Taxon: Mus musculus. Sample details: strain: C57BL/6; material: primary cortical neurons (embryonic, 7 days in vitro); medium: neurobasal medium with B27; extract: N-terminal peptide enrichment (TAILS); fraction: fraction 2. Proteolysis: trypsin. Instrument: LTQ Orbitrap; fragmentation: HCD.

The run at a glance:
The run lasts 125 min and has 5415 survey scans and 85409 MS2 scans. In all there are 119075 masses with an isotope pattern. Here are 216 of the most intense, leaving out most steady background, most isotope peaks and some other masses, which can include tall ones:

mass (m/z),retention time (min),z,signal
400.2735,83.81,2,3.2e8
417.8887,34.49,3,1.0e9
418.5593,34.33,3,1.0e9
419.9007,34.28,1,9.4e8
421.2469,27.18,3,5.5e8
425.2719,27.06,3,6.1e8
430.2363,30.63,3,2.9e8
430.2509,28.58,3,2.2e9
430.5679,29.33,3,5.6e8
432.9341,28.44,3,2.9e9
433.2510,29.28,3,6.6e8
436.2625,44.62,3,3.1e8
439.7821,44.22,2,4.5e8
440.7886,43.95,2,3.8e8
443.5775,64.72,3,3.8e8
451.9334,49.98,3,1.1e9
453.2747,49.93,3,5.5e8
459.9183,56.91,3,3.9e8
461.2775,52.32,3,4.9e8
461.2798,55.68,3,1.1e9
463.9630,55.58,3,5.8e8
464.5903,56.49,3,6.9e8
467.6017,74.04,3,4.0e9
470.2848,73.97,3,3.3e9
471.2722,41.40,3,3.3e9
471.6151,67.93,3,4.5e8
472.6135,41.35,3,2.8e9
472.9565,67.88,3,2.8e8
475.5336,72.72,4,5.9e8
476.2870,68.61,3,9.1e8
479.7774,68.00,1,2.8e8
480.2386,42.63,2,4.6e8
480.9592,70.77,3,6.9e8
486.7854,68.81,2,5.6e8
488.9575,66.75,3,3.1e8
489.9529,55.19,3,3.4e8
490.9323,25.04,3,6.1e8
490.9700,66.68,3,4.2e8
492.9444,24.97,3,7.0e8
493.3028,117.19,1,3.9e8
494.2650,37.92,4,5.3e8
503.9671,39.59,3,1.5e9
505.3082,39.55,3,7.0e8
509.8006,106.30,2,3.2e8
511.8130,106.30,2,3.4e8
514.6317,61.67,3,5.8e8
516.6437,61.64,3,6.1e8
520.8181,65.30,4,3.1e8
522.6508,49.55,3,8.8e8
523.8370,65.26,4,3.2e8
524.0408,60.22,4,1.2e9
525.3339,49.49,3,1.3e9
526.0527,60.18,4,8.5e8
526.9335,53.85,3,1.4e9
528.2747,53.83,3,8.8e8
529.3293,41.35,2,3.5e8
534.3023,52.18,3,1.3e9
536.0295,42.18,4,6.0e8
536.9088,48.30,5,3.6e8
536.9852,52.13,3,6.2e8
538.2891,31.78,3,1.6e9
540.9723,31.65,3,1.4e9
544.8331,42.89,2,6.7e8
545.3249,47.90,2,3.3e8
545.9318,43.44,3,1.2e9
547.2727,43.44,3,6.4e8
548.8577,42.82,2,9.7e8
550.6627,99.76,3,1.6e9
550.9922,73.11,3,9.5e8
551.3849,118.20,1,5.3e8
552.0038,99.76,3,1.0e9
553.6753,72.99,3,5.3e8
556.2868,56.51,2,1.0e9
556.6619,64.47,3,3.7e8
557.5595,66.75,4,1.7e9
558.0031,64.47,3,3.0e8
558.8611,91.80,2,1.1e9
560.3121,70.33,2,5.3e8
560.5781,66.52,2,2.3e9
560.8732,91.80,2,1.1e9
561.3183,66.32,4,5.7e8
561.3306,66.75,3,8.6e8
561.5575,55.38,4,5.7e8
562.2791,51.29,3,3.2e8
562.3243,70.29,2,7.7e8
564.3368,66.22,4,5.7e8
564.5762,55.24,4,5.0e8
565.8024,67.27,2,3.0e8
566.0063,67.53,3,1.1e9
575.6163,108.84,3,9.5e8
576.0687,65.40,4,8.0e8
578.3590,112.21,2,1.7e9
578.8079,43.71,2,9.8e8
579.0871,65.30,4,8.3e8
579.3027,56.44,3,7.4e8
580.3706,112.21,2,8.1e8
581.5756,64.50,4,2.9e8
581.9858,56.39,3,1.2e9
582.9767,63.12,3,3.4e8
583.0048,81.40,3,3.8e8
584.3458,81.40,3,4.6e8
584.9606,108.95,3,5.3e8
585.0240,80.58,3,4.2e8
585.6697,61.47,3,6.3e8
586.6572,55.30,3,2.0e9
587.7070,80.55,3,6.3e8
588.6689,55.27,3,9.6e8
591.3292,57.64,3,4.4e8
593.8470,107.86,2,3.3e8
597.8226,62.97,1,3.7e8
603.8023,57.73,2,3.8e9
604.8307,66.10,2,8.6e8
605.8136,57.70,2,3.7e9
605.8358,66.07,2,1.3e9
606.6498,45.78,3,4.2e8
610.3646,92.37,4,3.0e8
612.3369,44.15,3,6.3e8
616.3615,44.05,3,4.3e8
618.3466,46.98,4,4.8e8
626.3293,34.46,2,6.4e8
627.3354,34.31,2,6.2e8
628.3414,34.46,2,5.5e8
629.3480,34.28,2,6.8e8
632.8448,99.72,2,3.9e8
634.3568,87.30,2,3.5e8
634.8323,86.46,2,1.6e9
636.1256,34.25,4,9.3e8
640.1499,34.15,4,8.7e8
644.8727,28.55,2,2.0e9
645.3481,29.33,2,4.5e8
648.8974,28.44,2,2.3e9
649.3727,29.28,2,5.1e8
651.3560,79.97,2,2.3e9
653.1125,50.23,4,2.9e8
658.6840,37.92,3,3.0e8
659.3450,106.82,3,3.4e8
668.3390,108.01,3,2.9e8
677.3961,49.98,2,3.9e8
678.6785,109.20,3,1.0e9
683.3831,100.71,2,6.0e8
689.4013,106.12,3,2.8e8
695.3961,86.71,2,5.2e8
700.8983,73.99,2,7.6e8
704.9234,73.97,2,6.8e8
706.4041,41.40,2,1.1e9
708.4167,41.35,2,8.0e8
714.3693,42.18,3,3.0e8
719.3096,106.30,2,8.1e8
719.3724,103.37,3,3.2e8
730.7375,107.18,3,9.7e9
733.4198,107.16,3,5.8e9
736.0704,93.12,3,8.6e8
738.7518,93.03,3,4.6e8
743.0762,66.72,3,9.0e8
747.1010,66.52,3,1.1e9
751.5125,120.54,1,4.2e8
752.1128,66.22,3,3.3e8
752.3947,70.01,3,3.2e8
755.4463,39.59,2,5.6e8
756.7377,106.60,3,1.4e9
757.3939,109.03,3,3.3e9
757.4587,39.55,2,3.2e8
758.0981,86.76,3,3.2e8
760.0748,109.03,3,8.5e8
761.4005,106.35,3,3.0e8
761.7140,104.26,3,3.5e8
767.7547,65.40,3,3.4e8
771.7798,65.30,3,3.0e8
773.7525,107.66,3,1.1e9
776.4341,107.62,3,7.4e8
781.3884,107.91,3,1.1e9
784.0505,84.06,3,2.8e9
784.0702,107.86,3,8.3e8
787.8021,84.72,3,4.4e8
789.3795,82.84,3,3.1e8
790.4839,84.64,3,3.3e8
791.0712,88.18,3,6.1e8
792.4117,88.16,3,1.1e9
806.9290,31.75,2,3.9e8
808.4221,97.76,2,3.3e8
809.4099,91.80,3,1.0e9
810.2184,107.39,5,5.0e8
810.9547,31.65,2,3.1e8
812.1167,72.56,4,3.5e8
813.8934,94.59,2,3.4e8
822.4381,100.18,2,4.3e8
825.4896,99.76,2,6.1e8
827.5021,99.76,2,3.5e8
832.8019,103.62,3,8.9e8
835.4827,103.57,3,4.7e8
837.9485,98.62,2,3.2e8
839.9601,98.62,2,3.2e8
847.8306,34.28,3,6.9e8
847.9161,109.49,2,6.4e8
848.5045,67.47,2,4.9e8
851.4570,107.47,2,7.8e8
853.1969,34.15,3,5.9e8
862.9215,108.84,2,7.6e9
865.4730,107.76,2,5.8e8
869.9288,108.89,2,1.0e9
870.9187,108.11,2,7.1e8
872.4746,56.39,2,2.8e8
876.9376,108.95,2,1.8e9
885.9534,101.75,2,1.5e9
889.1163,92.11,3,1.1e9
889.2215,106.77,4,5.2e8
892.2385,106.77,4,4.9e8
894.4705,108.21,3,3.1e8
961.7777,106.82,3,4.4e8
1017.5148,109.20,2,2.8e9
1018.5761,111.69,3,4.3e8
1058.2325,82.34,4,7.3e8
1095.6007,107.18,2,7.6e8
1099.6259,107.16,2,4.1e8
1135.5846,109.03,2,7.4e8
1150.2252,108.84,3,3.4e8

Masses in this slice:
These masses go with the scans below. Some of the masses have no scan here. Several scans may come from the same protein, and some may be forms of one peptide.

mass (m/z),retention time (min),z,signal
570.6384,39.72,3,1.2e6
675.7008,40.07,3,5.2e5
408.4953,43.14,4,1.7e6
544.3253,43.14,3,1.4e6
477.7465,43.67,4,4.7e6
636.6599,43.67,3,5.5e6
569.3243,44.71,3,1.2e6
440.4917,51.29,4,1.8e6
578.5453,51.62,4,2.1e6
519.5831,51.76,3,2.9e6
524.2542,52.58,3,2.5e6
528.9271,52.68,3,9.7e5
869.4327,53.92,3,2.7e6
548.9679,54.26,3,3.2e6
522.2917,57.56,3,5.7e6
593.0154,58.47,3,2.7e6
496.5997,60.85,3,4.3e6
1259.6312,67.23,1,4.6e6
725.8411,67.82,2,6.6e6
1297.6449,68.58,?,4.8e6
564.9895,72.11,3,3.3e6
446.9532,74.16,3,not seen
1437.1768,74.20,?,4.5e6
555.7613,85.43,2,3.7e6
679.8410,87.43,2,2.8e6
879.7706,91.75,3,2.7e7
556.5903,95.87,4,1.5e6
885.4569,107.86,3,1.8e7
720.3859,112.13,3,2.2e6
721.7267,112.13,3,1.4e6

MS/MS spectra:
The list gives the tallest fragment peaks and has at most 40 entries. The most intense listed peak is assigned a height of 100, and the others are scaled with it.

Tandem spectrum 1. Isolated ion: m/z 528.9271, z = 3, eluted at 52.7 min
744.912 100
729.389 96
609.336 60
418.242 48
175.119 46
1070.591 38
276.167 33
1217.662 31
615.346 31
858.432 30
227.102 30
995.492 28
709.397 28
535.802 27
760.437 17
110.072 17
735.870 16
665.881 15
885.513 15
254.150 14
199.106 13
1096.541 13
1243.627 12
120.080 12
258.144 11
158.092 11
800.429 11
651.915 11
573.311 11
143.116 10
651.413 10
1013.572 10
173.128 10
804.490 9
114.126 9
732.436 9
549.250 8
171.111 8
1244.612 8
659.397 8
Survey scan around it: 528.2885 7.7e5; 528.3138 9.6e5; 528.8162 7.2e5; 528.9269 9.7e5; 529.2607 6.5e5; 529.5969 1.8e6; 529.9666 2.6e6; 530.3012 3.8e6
Labelled peaks:
m/z 175.119: y1 +R
m/z 276.167: y2 +T
m/z 615.346: y5 +PLE
m/z 729.389: y6 +N
m/z 858.432: y7 +E
m/z 995.492: y8 +H
m/z 1096.541: y9 +T
m/z 158.092: y1-17
m/z 110.072: imm(H)
m/z 120.080: imm(F)
Likeliest peptide: [Dimethyl]-SPEFTHENPLETR
Certainty: 90%
Not ruled out: none close

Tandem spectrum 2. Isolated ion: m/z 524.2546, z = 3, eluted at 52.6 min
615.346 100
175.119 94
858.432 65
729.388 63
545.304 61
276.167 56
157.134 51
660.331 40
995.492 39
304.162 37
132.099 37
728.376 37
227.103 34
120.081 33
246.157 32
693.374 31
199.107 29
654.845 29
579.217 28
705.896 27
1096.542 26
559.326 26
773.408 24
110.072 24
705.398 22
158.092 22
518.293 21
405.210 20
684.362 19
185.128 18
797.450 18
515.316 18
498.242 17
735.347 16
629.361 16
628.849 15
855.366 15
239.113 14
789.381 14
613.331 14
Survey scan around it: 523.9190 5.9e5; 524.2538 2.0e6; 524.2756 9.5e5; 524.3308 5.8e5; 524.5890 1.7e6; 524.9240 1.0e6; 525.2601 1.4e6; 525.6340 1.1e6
Labelled peaks: -
Likeliest peptide: unknown

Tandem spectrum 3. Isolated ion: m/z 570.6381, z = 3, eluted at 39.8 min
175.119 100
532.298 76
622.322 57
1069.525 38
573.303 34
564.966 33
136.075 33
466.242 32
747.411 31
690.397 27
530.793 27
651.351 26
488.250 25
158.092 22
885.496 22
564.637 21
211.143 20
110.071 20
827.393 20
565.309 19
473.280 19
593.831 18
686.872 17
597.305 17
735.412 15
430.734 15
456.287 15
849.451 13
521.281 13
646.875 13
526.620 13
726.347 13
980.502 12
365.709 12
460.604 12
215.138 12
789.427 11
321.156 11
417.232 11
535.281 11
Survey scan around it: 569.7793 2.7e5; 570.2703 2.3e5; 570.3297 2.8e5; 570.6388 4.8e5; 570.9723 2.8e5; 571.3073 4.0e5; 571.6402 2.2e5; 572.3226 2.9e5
Labelled peaks:
m/z 175.119: y1 +R
m/z 466.242: y4 +GAY
m/z 565.309: y5 +V
m/z 622.322: y6 +G
m/z 735.412: y7 +L
m/z 849.451: y8 +N
m/z 980.502: y9 +M
m/z 646.875: y11^2+ +K[Dimethyl]K[Dimethyl]
m/z 690.397: y12^2+ +S
m/z 747.411: y13^2+ +N
m/z 532.298: y14^3+ +T
m/z 365.709: b6^2+
m/z 488.250: b8^2+ +MN
m/z 573.303: b10^2+ +LG
m/z 651.351: b12^2+ +VG
m/z 686.872: b13^2+ +A
m/z 158.092: y1-17
m/z 321.156: y2-17
m/z 789.427: y14-17^2+
m/z 564.637: precursor-18^3+
m/z 564.966: precursor-17^3+
m/z 136.075: imm(Y)
Likeliest peptide: DTNSK[Dimethyl]K[Dimethyl]MNLGVGAYR
Certainty: 90%
Not ruled out: none close

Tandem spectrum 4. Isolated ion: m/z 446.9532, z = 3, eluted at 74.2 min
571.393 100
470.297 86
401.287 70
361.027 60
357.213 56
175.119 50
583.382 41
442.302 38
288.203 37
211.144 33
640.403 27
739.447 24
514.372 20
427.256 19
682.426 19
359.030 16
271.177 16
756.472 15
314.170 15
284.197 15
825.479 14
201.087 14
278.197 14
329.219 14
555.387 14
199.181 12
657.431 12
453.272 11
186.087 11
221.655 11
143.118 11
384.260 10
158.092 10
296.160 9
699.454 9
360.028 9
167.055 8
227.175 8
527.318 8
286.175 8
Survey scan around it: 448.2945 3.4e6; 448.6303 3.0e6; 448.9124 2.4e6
Labelled peaks:
m/z 175.119: y1 +R
m/z 288.203: y2 +L
m/z 401.287: y3 +L
m/z 514.372: y4 +L
m/z 571.393: y5 +G
m/z 699.454: y6 +Q
m/z 756.472: y7 +G
m/z 357.213: b3 +AK[Dimethyl]E
m/z 470.297: b4 +L
m/z 583.382: b5 +L
m/z 640.403: b6 +G
m/z 825.479: b8 +QG
m/z 158.092: y1-17
m/z 271.177: y2-17
m/z 384.260: y3-17
m/z 682.426: y6-17
m/z 739.447: y7-17
m/z 211.144: b2-17
m/z 453.272: b4-17
m/z 329.219: a3
m/z 442.302: a4
m/z 555.387: a5
m/z 186.087: internal GQ
m/z 199.181: internal LL-28
m/z 227.175: internal LL
m/z 284.197: internal LLG
m/z 286.175: internal K[Dimethyl]E
Likeliest peptide: AK[Dimethyl]ELLGQGLLLR
Certainty: 85%
Not ruled out: none close

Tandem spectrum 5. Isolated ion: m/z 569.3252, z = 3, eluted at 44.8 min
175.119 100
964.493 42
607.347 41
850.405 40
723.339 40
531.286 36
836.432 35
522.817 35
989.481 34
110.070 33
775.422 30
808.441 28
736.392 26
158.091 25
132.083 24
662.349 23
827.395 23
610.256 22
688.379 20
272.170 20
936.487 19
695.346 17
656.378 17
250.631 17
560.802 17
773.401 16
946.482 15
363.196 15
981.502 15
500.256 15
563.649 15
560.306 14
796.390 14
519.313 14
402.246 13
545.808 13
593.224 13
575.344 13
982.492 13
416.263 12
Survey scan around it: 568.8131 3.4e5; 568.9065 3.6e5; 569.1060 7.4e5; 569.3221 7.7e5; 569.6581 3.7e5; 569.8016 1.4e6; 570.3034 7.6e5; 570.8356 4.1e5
Labelled peaks: -
Likeliest peptide: unknown

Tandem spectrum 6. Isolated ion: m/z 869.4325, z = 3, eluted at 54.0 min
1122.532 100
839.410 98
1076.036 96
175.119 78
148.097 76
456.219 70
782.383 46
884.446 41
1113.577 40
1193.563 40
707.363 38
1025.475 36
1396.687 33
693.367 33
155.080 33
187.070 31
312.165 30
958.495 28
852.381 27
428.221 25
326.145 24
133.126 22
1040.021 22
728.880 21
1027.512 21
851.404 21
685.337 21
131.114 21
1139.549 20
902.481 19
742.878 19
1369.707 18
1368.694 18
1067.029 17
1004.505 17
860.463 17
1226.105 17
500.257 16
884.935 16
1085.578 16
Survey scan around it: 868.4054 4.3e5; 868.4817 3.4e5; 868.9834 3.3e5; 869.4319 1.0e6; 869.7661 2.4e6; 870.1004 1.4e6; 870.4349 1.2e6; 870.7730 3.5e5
Labelled peaks:
m/z 175.119: y1 +R
m/z 500.257: y6
m/z 685.337: y9 +GGA
m/z 782.383: y10 +P
m/z 839.410: y11 +G
m/z 1025.475: y13 +GE
m/z 1122.532: y14 +P
m/z 1193.563: y15 +A
m/z 1027.512: y24^2+
m/z 1076.036: y25^2+ +P
m/z 456.219: b4
m/z 707.363: b14^2+
m/z 742.878: b15^2+ +A
m/z 884.446: b18^2+ +PGE
m/z 1139.549: b26^2+
m/z 312.165: y3-17
m/z 1067.029: y25-18^2+
m/z 902.481: b8-17
m/z 1113.577: b11-17
m/z 1396.687: b14-17
m/z 428.221: a4
m/z 155.080: internal GP
m/z 187.070: internal GE
Likeliest peptide: [Acetyl]-AGERPPLRGPGPGEAPGEGPGGAGGGPGR
Certainty: 90%
Not ruled out: none close

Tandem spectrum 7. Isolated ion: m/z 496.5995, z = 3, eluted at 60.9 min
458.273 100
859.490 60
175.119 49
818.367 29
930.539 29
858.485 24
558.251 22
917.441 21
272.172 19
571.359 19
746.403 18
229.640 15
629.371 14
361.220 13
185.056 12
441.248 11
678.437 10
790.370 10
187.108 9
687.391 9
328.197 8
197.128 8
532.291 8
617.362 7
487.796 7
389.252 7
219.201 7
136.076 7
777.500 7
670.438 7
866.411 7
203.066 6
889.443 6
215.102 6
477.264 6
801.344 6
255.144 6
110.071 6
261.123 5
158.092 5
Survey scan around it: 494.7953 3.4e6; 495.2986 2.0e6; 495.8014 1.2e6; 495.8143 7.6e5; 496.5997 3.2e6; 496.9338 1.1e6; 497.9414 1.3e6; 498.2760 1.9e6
Labelled peaks:
m/z 175.119: y1 +R
m/z 361.220: y3 +SV
m/z 458.273: y4 +P
m/z 229.640: y4^2+
m/z 571.359: y5 +L
m/z 670.438: y6 +V
m/z 930.539: y8 +PY
m/z 629.371: y11^2+ +NGK[Dimethyl]
m/z 558.251: b5
m/z 818.367: b7 +PY
m/z 917.441: b8 +V
m/z 158.092: y1-17
m/z 441.248: y4-17
m/z 801.344: b7-17
m/z 203.066: a2
m/z 790.370: a7
m/z 889.443: a8
m/z 187.108: internal SV
m/z 261.123: internal PY
m/z 328.197: internal NGK[Dimethyl]
m/z 136.076: imm(Y)
Likeliest peptide: DDNGK[Dimethyl]PYVLPSVR
Certainty: 85%
Not ruled out: none close

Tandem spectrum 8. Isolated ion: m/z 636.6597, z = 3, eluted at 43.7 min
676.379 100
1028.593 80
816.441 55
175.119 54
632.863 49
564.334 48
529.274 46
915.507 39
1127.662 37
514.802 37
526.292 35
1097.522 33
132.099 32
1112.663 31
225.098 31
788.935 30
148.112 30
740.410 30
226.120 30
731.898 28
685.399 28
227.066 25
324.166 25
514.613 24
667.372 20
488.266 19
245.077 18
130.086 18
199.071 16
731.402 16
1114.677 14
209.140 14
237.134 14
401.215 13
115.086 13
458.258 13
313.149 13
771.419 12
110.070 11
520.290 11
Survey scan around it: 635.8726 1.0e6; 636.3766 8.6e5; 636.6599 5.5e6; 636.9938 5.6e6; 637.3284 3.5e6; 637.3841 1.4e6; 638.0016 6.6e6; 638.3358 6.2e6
Labelled peaks:
m/z 175.119: y1 +R
m/z 401.215: y3 +PE
m/z 529.274: y5 +GA
m/z 685.399: y6 +K[Dimethyl]
m/z 816.441: y7 +M
m/z 915.507: y8 +V
m/z 458.258: y8^2+
m/z 1028.593: y9 +L
m/z 514.802: y9^2+
m/z 1127.662: y10 +V
m/z 564.334: y10^2+
m/z 632.863: y11^2+ +H
m/z 676.379: y12^2+ +S
m/z 740.410: y13^2+ +Q
m/z 788.935: y14^2+ +P
m/z 526.292: y14^3+
m/z 245.077: b2 +ED
m/z 667.372: y12-18^2+
m/z 731.402: y13-18^2+
m/z 731.898: y13-17^2+
m/z 227.066: b2-18
m/z 209.140: internal HV-28
m/z 225.098: internal SH
m/z 226.120: internal PQ
m/z 237.134: internal HV
m/z 313.149: internal SPQ
m/z 324.166: internal SHV
m/z 110.070: imm(H)
Likeliest peptide: EDSPQSHVLVMK[Dimethyl]GAPER
Certainty: 90%
Not ruled out: none close

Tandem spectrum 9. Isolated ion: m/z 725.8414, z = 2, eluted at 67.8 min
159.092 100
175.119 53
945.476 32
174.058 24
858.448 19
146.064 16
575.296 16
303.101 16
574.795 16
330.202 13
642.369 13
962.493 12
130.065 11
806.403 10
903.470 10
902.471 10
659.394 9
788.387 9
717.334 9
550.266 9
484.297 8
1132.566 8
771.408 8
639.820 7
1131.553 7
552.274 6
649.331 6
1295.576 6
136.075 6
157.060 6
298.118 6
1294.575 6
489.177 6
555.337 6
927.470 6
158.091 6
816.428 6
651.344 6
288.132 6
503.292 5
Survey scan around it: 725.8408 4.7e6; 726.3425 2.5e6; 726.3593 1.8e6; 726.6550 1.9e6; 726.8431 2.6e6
Labelled peaks:
m/z 175.119: y1 +R
m/z 659.394: y6
m/z 330.202: y6^2+
m/z 962.493: y9 +SSE
m/z 574.795: y10^2+ +W
m/z 174.058: b1 +[Acetyl]-M
m/z 303.101: b2 +E
m/z 489.177: b3 +W
m/z 158.091: y1-17
m/z 484.297: y4-17
m/z 555.337: y5-17
m/z 642.369: y6-17
m/z 771.408: y7-17
m/z 858.448: y8-17
m/z 945.476: y9-17
m/z 1131.553: y10-17
m/z 146.064: a1
m/z 717.334: precursor-17^2+
m/z 159.092: imm(W)
m/z 575.296: y10^2+ iso1
m/z 1132.566: y10-17 iso1
Likeliest peptide: [Acetyl]-MEWSSESAAVRR
Certainty: 90%
Not ruled out: none close

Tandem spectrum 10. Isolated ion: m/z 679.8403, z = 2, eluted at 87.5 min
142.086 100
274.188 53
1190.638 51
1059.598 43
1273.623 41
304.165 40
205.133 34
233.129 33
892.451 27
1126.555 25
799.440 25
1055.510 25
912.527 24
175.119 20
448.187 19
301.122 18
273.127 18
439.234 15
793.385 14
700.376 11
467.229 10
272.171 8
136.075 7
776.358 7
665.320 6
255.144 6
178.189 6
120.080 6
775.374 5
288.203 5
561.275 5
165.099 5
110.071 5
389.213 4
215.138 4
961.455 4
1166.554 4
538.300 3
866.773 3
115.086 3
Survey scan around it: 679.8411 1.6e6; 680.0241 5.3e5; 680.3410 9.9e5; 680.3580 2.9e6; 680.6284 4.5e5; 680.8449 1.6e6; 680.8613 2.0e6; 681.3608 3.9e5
Labelled peaks:
m/z 175.119: y1 +R
m/z 274.188: y2 +V
m/z 389.213: y3 +D
m/z 665.320: y5 +FE
m/z 793.385: y6 +Q
m/z 892.451: y7 +V
m/z 1055.510: y8 +Y
m/z 1126.555: y9 +A
m/z 1273.623: y10 +F
m/z 233.129: b2 +[Dimethyl]-GF
m/z 304.165: b3 +A
m/z 467.229: b4 +Y
m/z 775.374: y6-18
m/z 776.358: y6-17
m/z 1166.554: b10-18
m/z 205.133: a2
m/z 439.234: a4
m/z 120.080: imm(F)
m/z 136.075: imm(Y)
Likeliest peptide: [Dimethyl]-GFAYVQFEDVR
Certainty: 90%
Not ruled out: none close

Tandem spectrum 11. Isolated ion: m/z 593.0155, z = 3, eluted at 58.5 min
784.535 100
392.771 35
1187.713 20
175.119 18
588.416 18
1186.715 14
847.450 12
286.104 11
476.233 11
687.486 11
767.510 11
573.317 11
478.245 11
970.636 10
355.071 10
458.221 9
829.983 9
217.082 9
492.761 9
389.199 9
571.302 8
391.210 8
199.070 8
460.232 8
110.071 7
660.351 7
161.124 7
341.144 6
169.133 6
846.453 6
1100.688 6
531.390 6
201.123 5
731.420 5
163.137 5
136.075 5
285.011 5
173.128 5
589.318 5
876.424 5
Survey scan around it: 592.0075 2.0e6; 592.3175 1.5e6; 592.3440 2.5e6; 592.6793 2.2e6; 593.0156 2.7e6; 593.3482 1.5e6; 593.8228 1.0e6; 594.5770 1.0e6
Labelled peaks:
m/z 175.119: y1 +R
m/z 531.390: y4 +PK[Dimethyl:2H(4)]V
m/z 588.416: y5 +G
m/z 687.486: y6 +V
m/z 784.535: y7 +P
m/z 392.771: y7^2+
m/z 970.636: y9 +SV
m/z 1186.715: y11 +SE
m/z 391.210: b4
m/z 478.245: b5 +S
m/z 767.510: y7-17
m/z 460.232: b5-18
m/z 573.317: b6-18
m/z 660.351: b7-18
m/z 876.424: b9-18
m/z 163.137: a2
m/z 173.128: internal SI-28
m/z 199.070: internal ES-18
m/z 201.123: internal SI
m/z 217.082: internal ES
m/z 1187.713: y11 iso1
Likeliest peptide: [Dimethyl:2H(4)]-SAAESISESVPVGPK[Dimethyl:2H(4)]VR
Certainty: 90%
Not ruled out: none close

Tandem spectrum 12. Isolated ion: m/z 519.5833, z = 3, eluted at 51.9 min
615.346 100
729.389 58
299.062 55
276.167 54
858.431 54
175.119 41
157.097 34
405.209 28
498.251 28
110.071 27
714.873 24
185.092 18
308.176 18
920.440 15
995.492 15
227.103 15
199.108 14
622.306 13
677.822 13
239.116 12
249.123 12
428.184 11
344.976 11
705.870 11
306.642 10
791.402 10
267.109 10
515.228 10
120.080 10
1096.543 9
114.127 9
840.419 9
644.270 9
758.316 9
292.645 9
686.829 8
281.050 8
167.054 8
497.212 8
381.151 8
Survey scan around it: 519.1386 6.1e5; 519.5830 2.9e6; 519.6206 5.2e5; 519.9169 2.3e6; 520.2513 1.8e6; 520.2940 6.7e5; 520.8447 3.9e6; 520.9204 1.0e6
Relative to scan 1, this peptide measures about 28.03 Da lighter. Shared peaks include scan 1's y1, y2, y5, y6, y7, y8 and y9.
Labelled peaks:
m/z 175.119: y1 +R
m/z 276.167: y2 +T
m/z 405.209: y3 +E
m/z 615.346: y5 +PL
m/z 308.176: y5^2+
m/z 729.389: y6 +N
m/z 858.431: y7 +E
m/z 995.492: y8 +H
m/z 498.251: y8^2+
m/z 1096.543: y9 +T
m/z 622.306: y10^2+ +F
m/z 686.829: y11^2+ +E
m/z 185.092: b2 +SP
m/z 840.419: y7-18
m/z 677.822: y11-18^2+
m/z 157.097: a2
m/z 199.108: internal PE-28
m/z 227.103: internal PE
m/z 239.116: internal TH
m/z 249.123: internal FT
m/z 267.109: internal HE
m/z 381.151: internal HEN
m/z 515.228: internal EFTH
m/z 110.071: imm(H)
m/z 120.080: imm(F)
Likeliest peptide: SPEFTHENPLETR
Certainty: 99%
Not ruled out: none close

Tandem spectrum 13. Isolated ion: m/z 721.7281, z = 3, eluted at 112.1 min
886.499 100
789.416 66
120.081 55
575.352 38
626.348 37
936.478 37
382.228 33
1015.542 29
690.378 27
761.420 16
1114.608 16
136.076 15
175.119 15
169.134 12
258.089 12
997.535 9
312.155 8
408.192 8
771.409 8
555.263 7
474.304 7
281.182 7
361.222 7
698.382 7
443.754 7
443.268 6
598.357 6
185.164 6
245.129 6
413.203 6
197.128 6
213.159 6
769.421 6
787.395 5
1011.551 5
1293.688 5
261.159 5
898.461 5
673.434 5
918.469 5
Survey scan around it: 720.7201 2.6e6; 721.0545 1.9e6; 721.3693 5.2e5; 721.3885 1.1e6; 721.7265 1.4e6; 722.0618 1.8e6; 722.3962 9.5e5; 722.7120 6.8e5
Labelled peaks:
m/z 175.119: y1 +R
m/z 361.222: y3 +SV
m/z 474.304: y4 +L
m/z 575.352: y5 +T
m/z 690.378: y6 +D
m/z 886.499: y8 +PV
m/z 443.754: y8^2+
m/z 1015.542: y9 +E
m/z 1114.608: y10 +V
m/z 769.421: y13^2+ +YFL
m/z 281.182: b2 +[Dimethyl:2H(4)]-TF
m/z 382.228: b3 +T
m/z 626.348: b5 +PF
m/z 789.416: b6 +Y
m/z 936.478: b7 +F
m/z 997.535: y9-18
m/z 771.409: b6-18
m/z 918.469: b7-18
m/z 598.357: a5
m/z 761.420: a6
m/z 169.134: internal PV-28
m/z 185.164: internal LV-28
m/z 197.128: internal PV
m/z 213.159: internal LV
m/z 245.129: internal PF
m/z 261.159: internal FL
m/z 312.155: internal PVD
m/z 408.192: internal PFY
m/z 413.203: internal PVDT
m/z 555.263: internal PFYF
m/z 120.081: imm(F)
m/z 136.076: imm(Y)
Likeliest peptide: [Dimethyl:2H(4)]-TFTPFYFLVEPVDTLSVR
Certainty: 90%
Not ruled out: none close

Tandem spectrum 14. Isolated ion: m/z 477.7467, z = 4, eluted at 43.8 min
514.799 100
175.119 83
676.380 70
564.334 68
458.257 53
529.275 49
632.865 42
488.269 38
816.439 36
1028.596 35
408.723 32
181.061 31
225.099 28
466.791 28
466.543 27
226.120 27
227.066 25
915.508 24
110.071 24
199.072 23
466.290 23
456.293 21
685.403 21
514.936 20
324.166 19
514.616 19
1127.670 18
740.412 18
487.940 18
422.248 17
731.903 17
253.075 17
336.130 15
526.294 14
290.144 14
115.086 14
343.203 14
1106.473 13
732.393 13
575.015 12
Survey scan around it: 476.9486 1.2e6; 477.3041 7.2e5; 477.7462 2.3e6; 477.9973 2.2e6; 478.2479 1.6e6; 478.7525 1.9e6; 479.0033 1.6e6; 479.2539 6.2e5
Same neutral mass as scan 8, in a different charge state and at about the same time. Shared peaks include scan 8's y9, y9^2+, y10, y10^2+, y11^2+, y12^2+, y13^2+ and y14^3+.
Labelled peaks:
m/z 175.119: y1 +R
m/z 529.275: y5
m/z 685.403: y6 +K[Dimethyl]
m/z 343.203: y6^2+
m/z 816.439: y7 +M
m/z 408.723: y7^2+
m/z 915.508: y8 +V
m/z 458.257: y8^2+
m/z 1028.596: y9 +L
m/z 514.799: y9^2+
m/z 1127.670: y10 +V
m/z 564.334: y10^2+
m/z 632.865: y11^2+ +H
m/z 422.248: y11^3+
m/z 676.380: y12^2+ +S
m/z 740.412: y13^2+ +Q
m/z 526.294: y14^3+ +P
m/z 731.903: y13-17^2+
m/z 227.066: b2-18
m/z 225.099: internal SH
m/z 226.120: internal PQ
m/z 324.166: internal SHV
m/z 110.071: imm(H)
Likeliest peptide: EDSPQSHVLVMK[Dimethyl]GAPER
Certainty: 90%
Not ruled out: none close

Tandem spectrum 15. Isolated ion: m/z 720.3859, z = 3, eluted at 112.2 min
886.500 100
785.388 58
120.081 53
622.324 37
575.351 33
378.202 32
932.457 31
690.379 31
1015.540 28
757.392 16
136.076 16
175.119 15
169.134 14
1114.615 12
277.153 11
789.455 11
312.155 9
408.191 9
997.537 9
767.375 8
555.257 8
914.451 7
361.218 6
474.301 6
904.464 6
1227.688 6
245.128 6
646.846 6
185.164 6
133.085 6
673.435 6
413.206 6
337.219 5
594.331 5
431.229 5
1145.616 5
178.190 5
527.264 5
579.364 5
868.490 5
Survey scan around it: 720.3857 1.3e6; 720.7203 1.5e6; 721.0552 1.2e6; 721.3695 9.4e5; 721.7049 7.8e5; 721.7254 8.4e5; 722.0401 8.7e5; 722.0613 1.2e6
Compared with scan 13, the neutral mass is about 4.03 Da lighter. The peaks in common include that scan's y1, y3, y4, y5, y6, y8, y9 and y10. Moved by the same mass: that scan's b2 to 277.153, b3 to 378.202, b5 to 622.324, b6 to 785.388, b7 to 932.457.
Labelled peaks:
m/z 175.119: y1 +R
m/z 361.218: y3 +SV
m/z 474.301: y4 +L
m/z 575.351: y5 +T
m/z 690.379: y6 +D
m/z 789.455: y7 +V
m/z 886.500: y8 +P
m/z 1015.540: y9 +E
m/z 1114.615: y10 +V
m/z 1227.688: y11 +L
m/z 277.153: b2 +[Dimethyl]-TF
m/z 378.202: b3 +T
m/z 622.324: b5 +PF
m/z 785.388: b6 +Y
m/z 932.457: b7 +F
m/z 868.490: y8-18
m/z 997.537: y9-18
m/z 767.375: b6-18
m/z 914.451: b7-18
m/z 594.331: a5
m/z 757.392: a6
m/z 904.464: a7
m/z 245.128: internal PF
m/z 312.155: internal PVD
m/z 408.191: internal PFY
m/z 413.206: internal PVDT
m/z 555.257: internal PFYF
m/z 120.081: imm(F)
m/z 136.076: imm(Y)
Likeliest peptide: [Dimethyl]-TFTPFYFLVEPVDTLSVR
Certainty: 90%
Not ruled out: none close

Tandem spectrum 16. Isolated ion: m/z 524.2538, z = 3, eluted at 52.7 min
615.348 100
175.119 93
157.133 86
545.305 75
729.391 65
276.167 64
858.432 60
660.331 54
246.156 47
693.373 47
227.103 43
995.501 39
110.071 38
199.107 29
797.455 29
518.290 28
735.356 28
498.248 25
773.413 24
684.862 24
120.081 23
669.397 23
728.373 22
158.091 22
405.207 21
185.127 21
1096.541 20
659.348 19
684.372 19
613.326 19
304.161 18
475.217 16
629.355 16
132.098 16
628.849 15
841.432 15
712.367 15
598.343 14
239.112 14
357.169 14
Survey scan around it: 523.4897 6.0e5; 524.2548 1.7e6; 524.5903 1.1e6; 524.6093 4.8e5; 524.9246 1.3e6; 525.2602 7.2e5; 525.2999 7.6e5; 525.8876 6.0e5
Labelled peaks: -
Likeliest peptide: no peptide assigned

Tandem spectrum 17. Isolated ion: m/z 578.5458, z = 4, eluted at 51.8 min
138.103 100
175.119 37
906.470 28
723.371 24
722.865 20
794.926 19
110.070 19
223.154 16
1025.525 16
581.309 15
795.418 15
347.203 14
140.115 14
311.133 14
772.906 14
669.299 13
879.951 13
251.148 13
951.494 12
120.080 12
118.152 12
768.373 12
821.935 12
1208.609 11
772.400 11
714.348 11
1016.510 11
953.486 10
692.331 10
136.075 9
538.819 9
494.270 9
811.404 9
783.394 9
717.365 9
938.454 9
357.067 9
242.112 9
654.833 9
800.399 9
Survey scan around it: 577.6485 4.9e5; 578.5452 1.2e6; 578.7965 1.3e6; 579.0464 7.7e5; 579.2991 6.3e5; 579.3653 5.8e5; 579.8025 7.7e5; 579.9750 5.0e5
Labelled peaks:
m/z 175.119: y1 +R
m/z 347.203: y3 +AT
m/z 494.270: y4 +F
m/z 581.309: y5 +S
m/z 1208.609: y11
m/z 722.865: y13^2+ +HV
m/z 772.400: y14^2+ +V
m/z 821.935: y15^2+ +V
m/z 669.299: b6
m/z 768.373: b7 +V
m/z 723.371: b13^2+
m/z 714.348: y13-17^2+
m/z 1016.510: y19-17^2+
m/z 800.399: b15-17^2+
m/z 138.103: a1
m/z 242.112: internal PGS
m/z 110.070: imm(H)
m/z 120.080: imm(F)
m/z 772.906: y14^2+ iso1
Likeliest peptide: [Dimethyl]-HPGSFDVVHVK[Dimethyl]DANGNSFATR
Certainty: 40%
Not ruled out: none close

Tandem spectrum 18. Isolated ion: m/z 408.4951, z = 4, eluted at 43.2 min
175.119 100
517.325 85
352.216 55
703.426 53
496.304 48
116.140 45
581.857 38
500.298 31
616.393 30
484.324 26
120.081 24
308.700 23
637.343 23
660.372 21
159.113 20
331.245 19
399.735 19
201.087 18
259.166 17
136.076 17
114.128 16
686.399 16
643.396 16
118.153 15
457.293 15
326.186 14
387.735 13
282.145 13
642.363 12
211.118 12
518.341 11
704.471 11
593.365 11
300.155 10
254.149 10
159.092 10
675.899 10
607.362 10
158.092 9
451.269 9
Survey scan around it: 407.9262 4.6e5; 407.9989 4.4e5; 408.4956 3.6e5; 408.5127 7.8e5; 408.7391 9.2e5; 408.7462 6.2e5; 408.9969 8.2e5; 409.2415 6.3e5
Labelled peaks:
m/z 175.119: y1 +R
m/z 451.269: y3 +YI
m/z 518.341: y7^2+
m/z 675.899: y10^2+ +AED
m/z 352.216: b3 +[Dimethyl:2H(4)]-TFA
m/z 158.092: y1-17
m/z 581.857: b9-18^2+
m/z 120.081: imm(F)
m/z 136.076: imm(Y)
Likeliest peptide: [Dimethyl:2H(4)]-TFAEDK[Dimethyl:2H(4)]TYK[Dimethyl:2H(4)]YIR
Certainty: 35%
Not ruled out: none close

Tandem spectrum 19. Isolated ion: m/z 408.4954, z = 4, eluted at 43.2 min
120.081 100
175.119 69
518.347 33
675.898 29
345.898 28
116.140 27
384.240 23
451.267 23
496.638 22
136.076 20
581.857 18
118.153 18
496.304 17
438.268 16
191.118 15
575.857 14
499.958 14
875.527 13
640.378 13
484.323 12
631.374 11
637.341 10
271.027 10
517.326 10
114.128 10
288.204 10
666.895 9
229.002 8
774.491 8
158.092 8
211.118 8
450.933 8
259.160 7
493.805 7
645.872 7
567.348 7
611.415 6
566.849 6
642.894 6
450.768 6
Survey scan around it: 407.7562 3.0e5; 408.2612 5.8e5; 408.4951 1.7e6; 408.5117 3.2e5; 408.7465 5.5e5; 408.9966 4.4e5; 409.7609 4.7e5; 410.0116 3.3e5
Labelled peaks:
m/z 175.119: y1 +R
m/z 288.204: y2 +I
m/z 451.267: y3 +Y
m/z 611.415: y4 +K[Dimethyl:2H(4)]
m/z 875.527: y6 +TY
m/z 438.268: y6^2+
m/z 518.347: y7^2+ +K[Dimethyl:2H(4)]
m/z 345.898: y7^3+
m/z 575.857: y8^2+ +D
m/z 384.240: y8^3+
m/z 640.378: y9^2+ +E
m/z 675.898: y10^2+ +A
m/z 450.933: y10^3+
m/z 499.958: y11^3+ +F
m/z 158.092: y1-17
m/z 566.849: y8-18^2+
m/z 567.348: y8-17^2+
m/z 631.374: y9-18^2+
m/z 666.895: y10-18^2+
m/z 120.081: imm(F)
m/z 136.076: imm(Y)
Likeliest peptide: [Dimethyl:2H(4)]-TFAEDK[Dimethyl:2H(4)]TYK[Dimethyl:2H(4)]YIR
Certainty: 90%
Not ruled out: none close

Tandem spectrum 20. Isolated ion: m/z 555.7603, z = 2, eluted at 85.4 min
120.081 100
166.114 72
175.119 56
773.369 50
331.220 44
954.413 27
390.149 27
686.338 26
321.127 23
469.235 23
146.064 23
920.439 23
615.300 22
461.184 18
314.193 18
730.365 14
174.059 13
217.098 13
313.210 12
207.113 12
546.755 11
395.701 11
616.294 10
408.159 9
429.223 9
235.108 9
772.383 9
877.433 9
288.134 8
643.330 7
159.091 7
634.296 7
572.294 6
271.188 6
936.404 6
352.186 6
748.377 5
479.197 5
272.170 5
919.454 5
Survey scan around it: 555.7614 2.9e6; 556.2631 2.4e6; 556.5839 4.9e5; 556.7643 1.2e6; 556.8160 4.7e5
Labelled peaks:
m/z 175.119: y1 +R
m/z 331.220: y2 +R
m/z 352.186: y5^2+ +AWD
m/z 395.701: y6^2+ +S
m/z 469.235: y7^2+ +F
m/z 174.059: b1 +[Acetyl]-M
m/z 321.127: b2 +F
m/z 408.159: b3 +S
m/z 479.197: b4 +A
m/z 936.404: b7 +WDR
m/z 313.210: y2-18
m/z 314.193: y2-17
m/z 429.223: y3-17
m/z 615.300: y4-17
m/z 686.338: y5-17
m/z 772.383: y6-18
m/z 773.369: y6-17
m/z 919.454: y7-18
m/z 920.439: y7-17
m/z 390.149: b3-18
m/z 461.184: b4-18
m/z 146.064: a1
m/z 546.755: precursor-18^2+
m/z 207.113: internal FS-28
m/z 217.098: internal FS-18
m/z 235.108: internal FS
m/z 120.081: imm(F)
m/z 159.091: imm(W)
Likeliest peptide: [Acetyl]-MFSAWDRR
Certainty: 99%
Not ruled out: none close

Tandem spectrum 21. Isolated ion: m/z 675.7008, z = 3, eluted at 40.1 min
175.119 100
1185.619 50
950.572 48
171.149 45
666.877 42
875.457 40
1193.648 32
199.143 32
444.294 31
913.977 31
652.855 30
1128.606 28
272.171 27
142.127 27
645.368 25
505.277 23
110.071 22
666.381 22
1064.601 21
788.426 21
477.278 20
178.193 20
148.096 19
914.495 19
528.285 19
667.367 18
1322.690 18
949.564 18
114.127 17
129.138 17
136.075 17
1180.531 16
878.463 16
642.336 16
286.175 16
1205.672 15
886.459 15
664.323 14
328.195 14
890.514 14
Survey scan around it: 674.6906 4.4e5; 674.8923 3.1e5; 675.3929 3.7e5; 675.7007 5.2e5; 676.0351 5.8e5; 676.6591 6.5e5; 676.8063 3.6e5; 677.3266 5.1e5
Labelled peaks:
m/z 175.119: y1 +R
m/z 444.294: y4 +VAV
m/z 788.426: y7 +TQD
m/z 875.457: y8 +S
m/z 1128.606: y11 +PGV
m/z 1185.619: y12 +G
m/z 1322.690: y13 +H
m/z 878.463: y16^2+ +YNK[Dimethyl]
m/z 913.977: y17^2+ +A
m/z 199.143: b2 +VV
m/z 328.195: y3-17
m/z 171.149: a2
m/z 505.277: internal AYNK[Dimethyl]
m/z 110.071: imm(H)
m/z 136.075: imm(Y)
Likeliest peptide: VVAYNK[Dimethyl]HGPGVSTQDVAVR
Certainty: 85%
Not ruled out: none close

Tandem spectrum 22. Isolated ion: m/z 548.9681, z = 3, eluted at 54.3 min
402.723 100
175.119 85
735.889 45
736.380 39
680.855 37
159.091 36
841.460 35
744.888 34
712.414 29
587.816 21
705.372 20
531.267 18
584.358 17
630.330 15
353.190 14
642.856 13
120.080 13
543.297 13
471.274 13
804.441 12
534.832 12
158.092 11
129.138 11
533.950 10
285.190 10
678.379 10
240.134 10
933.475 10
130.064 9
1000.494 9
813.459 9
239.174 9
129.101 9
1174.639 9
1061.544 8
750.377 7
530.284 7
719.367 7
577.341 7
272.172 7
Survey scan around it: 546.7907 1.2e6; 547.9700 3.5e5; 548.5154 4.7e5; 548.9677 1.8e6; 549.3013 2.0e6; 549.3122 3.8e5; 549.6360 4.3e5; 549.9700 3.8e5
Labelled peaks:
m/z 175.119: y1 +R
m/z 705.372: y6
m/z 353.190: y6^2+
m/z 804.441: y7 +V
m/z 402.723: y7^2+
m/z 933.475: y8 +E
m/z 1061.544: y9 +Q
m/z 531.267: y9^2+
m/z 1174.639: y10 +L
m/z 587.816: y10^2+
m/z 680.855: y11^2+ +W
m/z 744.888: y12^2+ +Q
m/z 285.190: b2 +K[Dimethyl]Q
m/z 471.274: b3 +W
m/z 584.358: b4 +L
m/z 712.414: b5 +Q
m/z 841.460: b6 +E
m/z 577.341: b9^2+ +VK[Dimethyl]G
m/z 642.856: b10^2+ +M
m/z 678.379: b11^2+ +A
m/z 735.889: b12^2+ +D
m/z 158.092: y1-17
m/z 736.380: y12-17^2+
m/z 129.138: a1
m/z 813.459: a6
m/z 543.297: precursor-17^3+
m/z 159.091: imm(W)
Likeliest peptide: K[Dimethyl]QWLQEVK[Dimethyl]GMADR
Certainty: 85%
Not ruled out: none close

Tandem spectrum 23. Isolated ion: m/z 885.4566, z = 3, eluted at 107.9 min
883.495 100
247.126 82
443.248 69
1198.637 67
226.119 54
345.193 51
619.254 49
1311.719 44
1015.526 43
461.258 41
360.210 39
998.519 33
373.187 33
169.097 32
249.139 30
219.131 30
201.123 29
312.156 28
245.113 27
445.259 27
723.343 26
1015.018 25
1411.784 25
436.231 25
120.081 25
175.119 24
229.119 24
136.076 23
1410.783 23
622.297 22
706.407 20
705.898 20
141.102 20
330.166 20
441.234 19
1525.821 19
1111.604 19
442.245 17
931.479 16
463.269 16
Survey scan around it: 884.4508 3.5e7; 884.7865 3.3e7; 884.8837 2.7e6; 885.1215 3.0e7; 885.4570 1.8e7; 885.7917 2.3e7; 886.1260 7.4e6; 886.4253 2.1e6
Labelled peaks:
m/z 175.119: y1 +R
m/z 436.231: y3 +NF
m/z 622.297: y5 +GE
m/z 723.343: y6 +T
m/z 883.495: y7 +K[Dimethyl:2H(4)]
m/z 1111.604: y9 +ID
m/z 1198.637: y10 +S
m/z 1311.719: y11 +I
m/z 1410.783: y12 +V
m/z 705.898: y12^2+
m/z 1525.821: y13 +D
m/z 1015.018: y18^2+
m/z 249.139: b2 +[Dimethyl:2H(4)]-TD
m/z 463.269: b4 +IT
m/z 998.519: b9
m/z 445.259: b4-18
m/z 141.102: internal PA-28
m/z 169.097: internal PA
m/z 201.123: internal IS
m/z 226.119: internal PAG
m/z 229.119: internal DI
m/z 312.156: internal DIT-18
m/z 330.166: internal DIT
m/z 373.187: internal PAGF
m/z 619.254: internal PAGFMD
m/z 120.081: imm(F)
m/z 136.076: imm(Y)
m/z 1015.526: y18^2+ iso1
m/z 1411.784: y12 iso1
Likeliest peptide: [Dimethyl:2H(4)]-TDITYPAGFMDVISIDK[Dimethyl:2H(4)]TGENFR
Certainty: 90%
Not ruled out: none close

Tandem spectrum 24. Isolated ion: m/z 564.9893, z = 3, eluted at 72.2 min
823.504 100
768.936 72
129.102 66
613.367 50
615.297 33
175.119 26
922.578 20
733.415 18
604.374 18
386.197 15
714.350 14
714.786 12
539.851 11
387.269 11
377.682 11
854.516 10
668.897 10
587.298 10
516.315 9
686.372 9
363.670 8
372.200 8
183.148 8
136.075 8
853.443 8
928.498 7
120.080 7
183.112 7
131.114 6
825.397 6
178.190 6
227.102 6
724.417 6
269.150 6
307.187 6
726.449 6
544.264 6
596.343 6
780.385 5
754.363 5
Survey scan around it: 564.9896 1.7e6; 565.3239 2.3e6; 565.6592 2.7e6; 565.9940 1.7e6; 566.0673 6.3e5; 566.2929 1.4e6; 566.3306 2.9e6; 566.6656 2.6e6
Labelled peaks:
m/z 175.119: y1 +R
m/z 387.269: y3 +LV
m/z 516.315: y4 +E
m/z 613.367: y5 +P
m/z 307.187: y5^2+
m/z 726.449: y6 +L
m/z 823.504: y7 +P
m/z 922.578: y8 +V
m/z 539.851: y9^2+ +K[Dimethyl]
m/z 604.374: y10^2+ +E
m/z 668.897: y11^2+ +E
m/z 733.415: y12^2+ +E
m/z 768.936: y13^2+ +A
m/z 386.197: b6^2+
m/z 596.343: y5-17
m/z 724.417: y12-18^2+
m/z 754.363: b6-17
m/z 377.682: b6-17^2+
m/z 129.102: a1
m/z 227.102: internal PE
m/z 544.264: internal EEEK[Dimethyl]
Likeliest peptide: [Dimethyl]-QAEEEK[Dimethyl]VPLPELVR
Certainty: 90%
Not ruled out: none close

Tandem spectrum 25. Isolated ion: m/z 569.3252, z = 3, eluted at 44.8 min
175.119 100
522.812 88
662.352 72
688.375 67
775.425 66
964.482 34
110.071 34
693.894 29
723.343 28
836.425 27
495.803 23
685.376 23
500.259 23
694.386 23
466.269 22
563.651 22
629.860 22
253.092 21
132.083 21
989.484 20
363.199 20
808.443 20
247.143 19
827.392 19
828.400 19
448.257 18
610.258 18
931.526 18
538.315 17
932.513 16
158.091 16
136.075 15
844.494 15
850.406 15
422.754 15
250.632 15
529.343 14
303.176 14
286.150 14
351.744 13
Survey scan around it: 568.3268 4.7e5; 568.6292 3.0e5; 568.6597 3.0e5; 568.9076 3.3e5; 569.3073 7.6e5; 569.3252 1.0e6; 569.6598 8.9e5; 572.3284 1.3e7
Labelled peaks:
m/z 175.119: y1 +R
m/z 303.176: y2 +Q
m/z 688.375: y6
m/z 844.494: y7 +K[Dimethyl]
m/z 422.754: y7^2+
m/z 931.526: y8 +S
m/z 466.269: y8^2+
m/z 522.812: y9^2+ +L
m/z 629.860: y11^2+ +VD
m/z 693.894: y12^2+ +Q
m/z 448.257: b3 +K[Dimethyl]YQ
m/z 662.352: b5 +VD
m/z 775.425: b6 +L
m/z 538.315: b9^2+ +SK[Dimethyl]G
m/z 158.091: y1-17
m/z 286.150: y2-17
m/z 500.259: y4-18
m/z 250.632: y4-18^2+
m/z 685.376: y12-17^2+
m/z 563.651: precursor-17^3+
m/z 136.075: imm(Y)
Likeliest peptide: K[Dimethyl]YQVDLSK[Dimethyl]GLTNQR
Certainty: 85%
Not ruled out: none close

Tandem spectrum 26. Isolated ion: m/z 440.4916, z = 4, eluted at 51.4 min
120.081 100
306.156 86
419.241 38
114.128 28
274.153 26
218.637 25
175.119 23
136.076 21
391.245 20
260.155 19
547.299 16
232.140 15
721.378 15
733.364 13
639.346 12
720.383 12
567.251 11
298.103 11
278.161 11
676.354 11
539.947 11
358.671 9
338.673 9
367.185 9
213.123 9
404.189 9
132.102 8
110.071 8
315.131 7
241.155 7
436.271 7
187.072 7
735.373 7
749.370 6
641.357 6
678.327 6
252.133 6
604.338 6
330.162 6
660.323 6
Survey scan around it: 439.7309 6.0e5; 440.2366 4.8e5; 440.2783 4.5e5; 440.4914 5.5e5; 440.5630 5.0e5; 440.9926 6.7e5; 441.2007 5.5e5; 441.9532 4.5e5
Labelled peaks: -
Likeliest peptide: no confident match

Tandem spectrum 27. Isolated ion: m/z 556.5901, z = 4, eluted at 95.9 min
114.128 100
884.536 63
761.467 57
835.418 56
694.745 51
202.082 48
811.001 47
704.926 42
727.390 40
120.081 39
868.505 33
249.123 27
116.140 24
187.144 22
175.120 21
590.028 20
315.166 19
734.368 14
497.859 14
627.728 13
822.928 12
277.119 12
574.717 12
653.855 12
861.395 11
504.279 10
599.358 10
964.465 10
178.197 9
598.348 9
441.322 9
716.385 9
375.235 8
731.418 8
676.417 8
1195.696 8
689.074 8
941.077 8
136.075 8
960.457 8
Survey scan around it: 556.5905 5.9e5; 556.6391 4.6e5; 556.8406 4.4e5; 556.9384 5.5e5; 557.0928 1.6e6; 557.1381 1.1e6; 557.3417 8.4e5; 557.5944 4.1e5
Labelled peaks:
m/z 175.120: y1 +R
m/z 868.505: y7
m/z 1195.696: y10 +GNK[Dimethyl]
m/z 598.348: y10^2+
m/z 676.417: y11^2+ +K[Dimethyl]
m/z 704.926: y12^2+ +G
m/z 761.467: y13^2+ +I
m/z 811.001: y14^2+ +V
m/z 884.536: y15^2+ +F
m/z 590.028: y15^3+
m/z 941.077: y16^2+ +I
m/z 627.728: y16^3+
m/z 694.745: y18^3+ +SN
m/z 114.128: a1
m/z 202.082: internal SN
m/z 315.166: internal SNI
m/z 120.081: imm(F)
Likeliest peptide: [Dimethyl]-LSNIFVIGK[Dimethyl]GNK[Dimethyl]PWISLPR
Certainty: 90%
Not ruled out: none close

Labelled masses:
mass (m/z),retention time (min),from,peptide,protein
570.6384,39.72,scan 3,DTNSK[Dimethyl]K[Dimethyl]MNLGVGAYR,Got2
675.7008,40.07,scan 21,VVAYNK[Dimethyl]HGPGVSTQDVAVR,Neo1
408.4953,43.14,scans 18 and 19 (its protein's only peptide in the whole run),[Dimethyl:2H(4)]-TFAEDK[Dimethyl:2H(4)]TYK[Dimethyl:2H(4)]YIR,Mavs (rests on one peptide)
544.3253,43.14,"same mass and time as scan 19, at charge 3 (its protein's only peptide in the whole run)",[Dimethyl:2H(4)]-TFAEDK[Dimethyl:2H(4)]TYK[Dimethyl:2H(4)]YIR,Mavs (rests on one peptide)
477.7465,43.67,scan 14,EDSPQSHVLVMK[Dimethyl]GAPER,Atp1a2
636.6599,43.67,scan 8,EDSPQSHVLVMK[Dimethyl]GAPER,Atp1a2
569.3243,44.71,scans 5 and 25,K[Dimethyl]YQVDLSK[Dimethyl]GLTNQR,Atp1a2
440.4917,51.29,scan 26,unlabelled,-
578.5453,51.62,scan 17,[Dimethyl]-HPGSFDVVHVK[Dimethyl]DANGNSFATR (only a guess),"Rps4x, if the peptide is right"
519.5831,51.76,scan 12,SPEFTHENPLETR,Atp1a2
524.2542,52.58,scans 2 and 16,unlabelled,-
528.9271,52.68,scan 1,[Dimethyl]-SPEFTHENPLETR,Atp1a2
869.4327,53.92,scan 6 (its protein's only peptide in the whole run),[Acetyl]-AGERPPLRGPGPGEAPGEGPGGAGGGPGR,Tesk1 (rests on one peptide)
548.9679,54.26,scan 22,K[Dimethyl]QWLQEVK[Dimethyl]GMADR,Got2
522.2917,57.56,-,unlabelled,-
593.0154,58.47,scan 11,[Dimethyl:2H(4)]-SAAESISESVPVGPK[Dimethyl:2H(4)]VR,Usp5
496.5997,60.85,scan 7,DDNGK[Dimethyl]PYVLPSVR,Got2
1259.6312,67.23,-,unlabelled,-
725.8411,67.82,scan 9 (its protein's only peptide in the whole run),[Acetyl]-MEWSSESAAVRR,Ermp1 (rests on one peptide)
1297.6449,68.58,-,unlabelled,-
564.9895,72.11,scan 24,[Dimethyl]-QAEEEK[Dimethyl]VPLPELVR,Usp5
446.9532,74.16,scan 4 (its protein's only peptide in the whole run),AK[Dimethyl]ELLGQGLLLR,Eif3c (rests on one peptide)
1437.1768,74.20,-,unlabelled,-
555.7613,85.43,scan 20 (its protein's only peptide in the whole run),[Acetyl]-MFSAWDRR,Cmtm5 (rests on one peptide)
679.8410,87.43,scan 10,[Dimethyl]-GFAYVQFEDVR,Srsf10
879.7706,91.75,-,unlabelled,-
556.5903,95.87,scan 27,[Dimethyl]-LSNIFVIGK[Dimethyl]GNK[Dimethyl]PWISLPR,Rps4x
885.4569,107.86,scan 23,[Dimethyl:2H(4)]-TDITYPAGFMDVISIDK[Dimethyl:2H(4)]TGENFR,Rps4x
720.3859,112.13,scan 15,[Dimethyl]-TFTPFYFLVEPVDTLSVR,Neo1
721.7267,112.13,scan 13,[Dimethyl:2H(4)]-TFTPFYFLVEPVDTLSVR,Neo1

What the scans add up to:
- Scans 1, 8, 12, 14 and 25: 3 peptides of Sodium/potassium-transporting ATPase subunit alpha-2 (Atp1a2, Q6PIE5). These scans cover residues 52-65, 226-238 and 494-510 of its 1020 residues.
- Scans 3, 7 and 22: 3 peptides of Aspartate aminotransferase, mitochondrial (Got2, P05202). These scans cover residues 54-81 and 338-350 of its 430 residues.
- Scans 11 and 24: 2 peptides of Ubiquitin carboxyl-terminal hydrolase 5 (Usp5, P56399). These scans cover residues 511-524 and 779-795 of its 858 residues.
- Scans 13, 15 and 21: 2 peptides of Neogenin (Neo1, P97798). These scans cover residues 60-77 and 640-658 of its 1492 residues.
- Scans 23 and 27: 2 peptides of Small ribosomal subunit protein eS4 (Rps4x, P62702). These scans cover residues 78-100 and 222-240 of its 263 residues. Scan 17 may belong here too.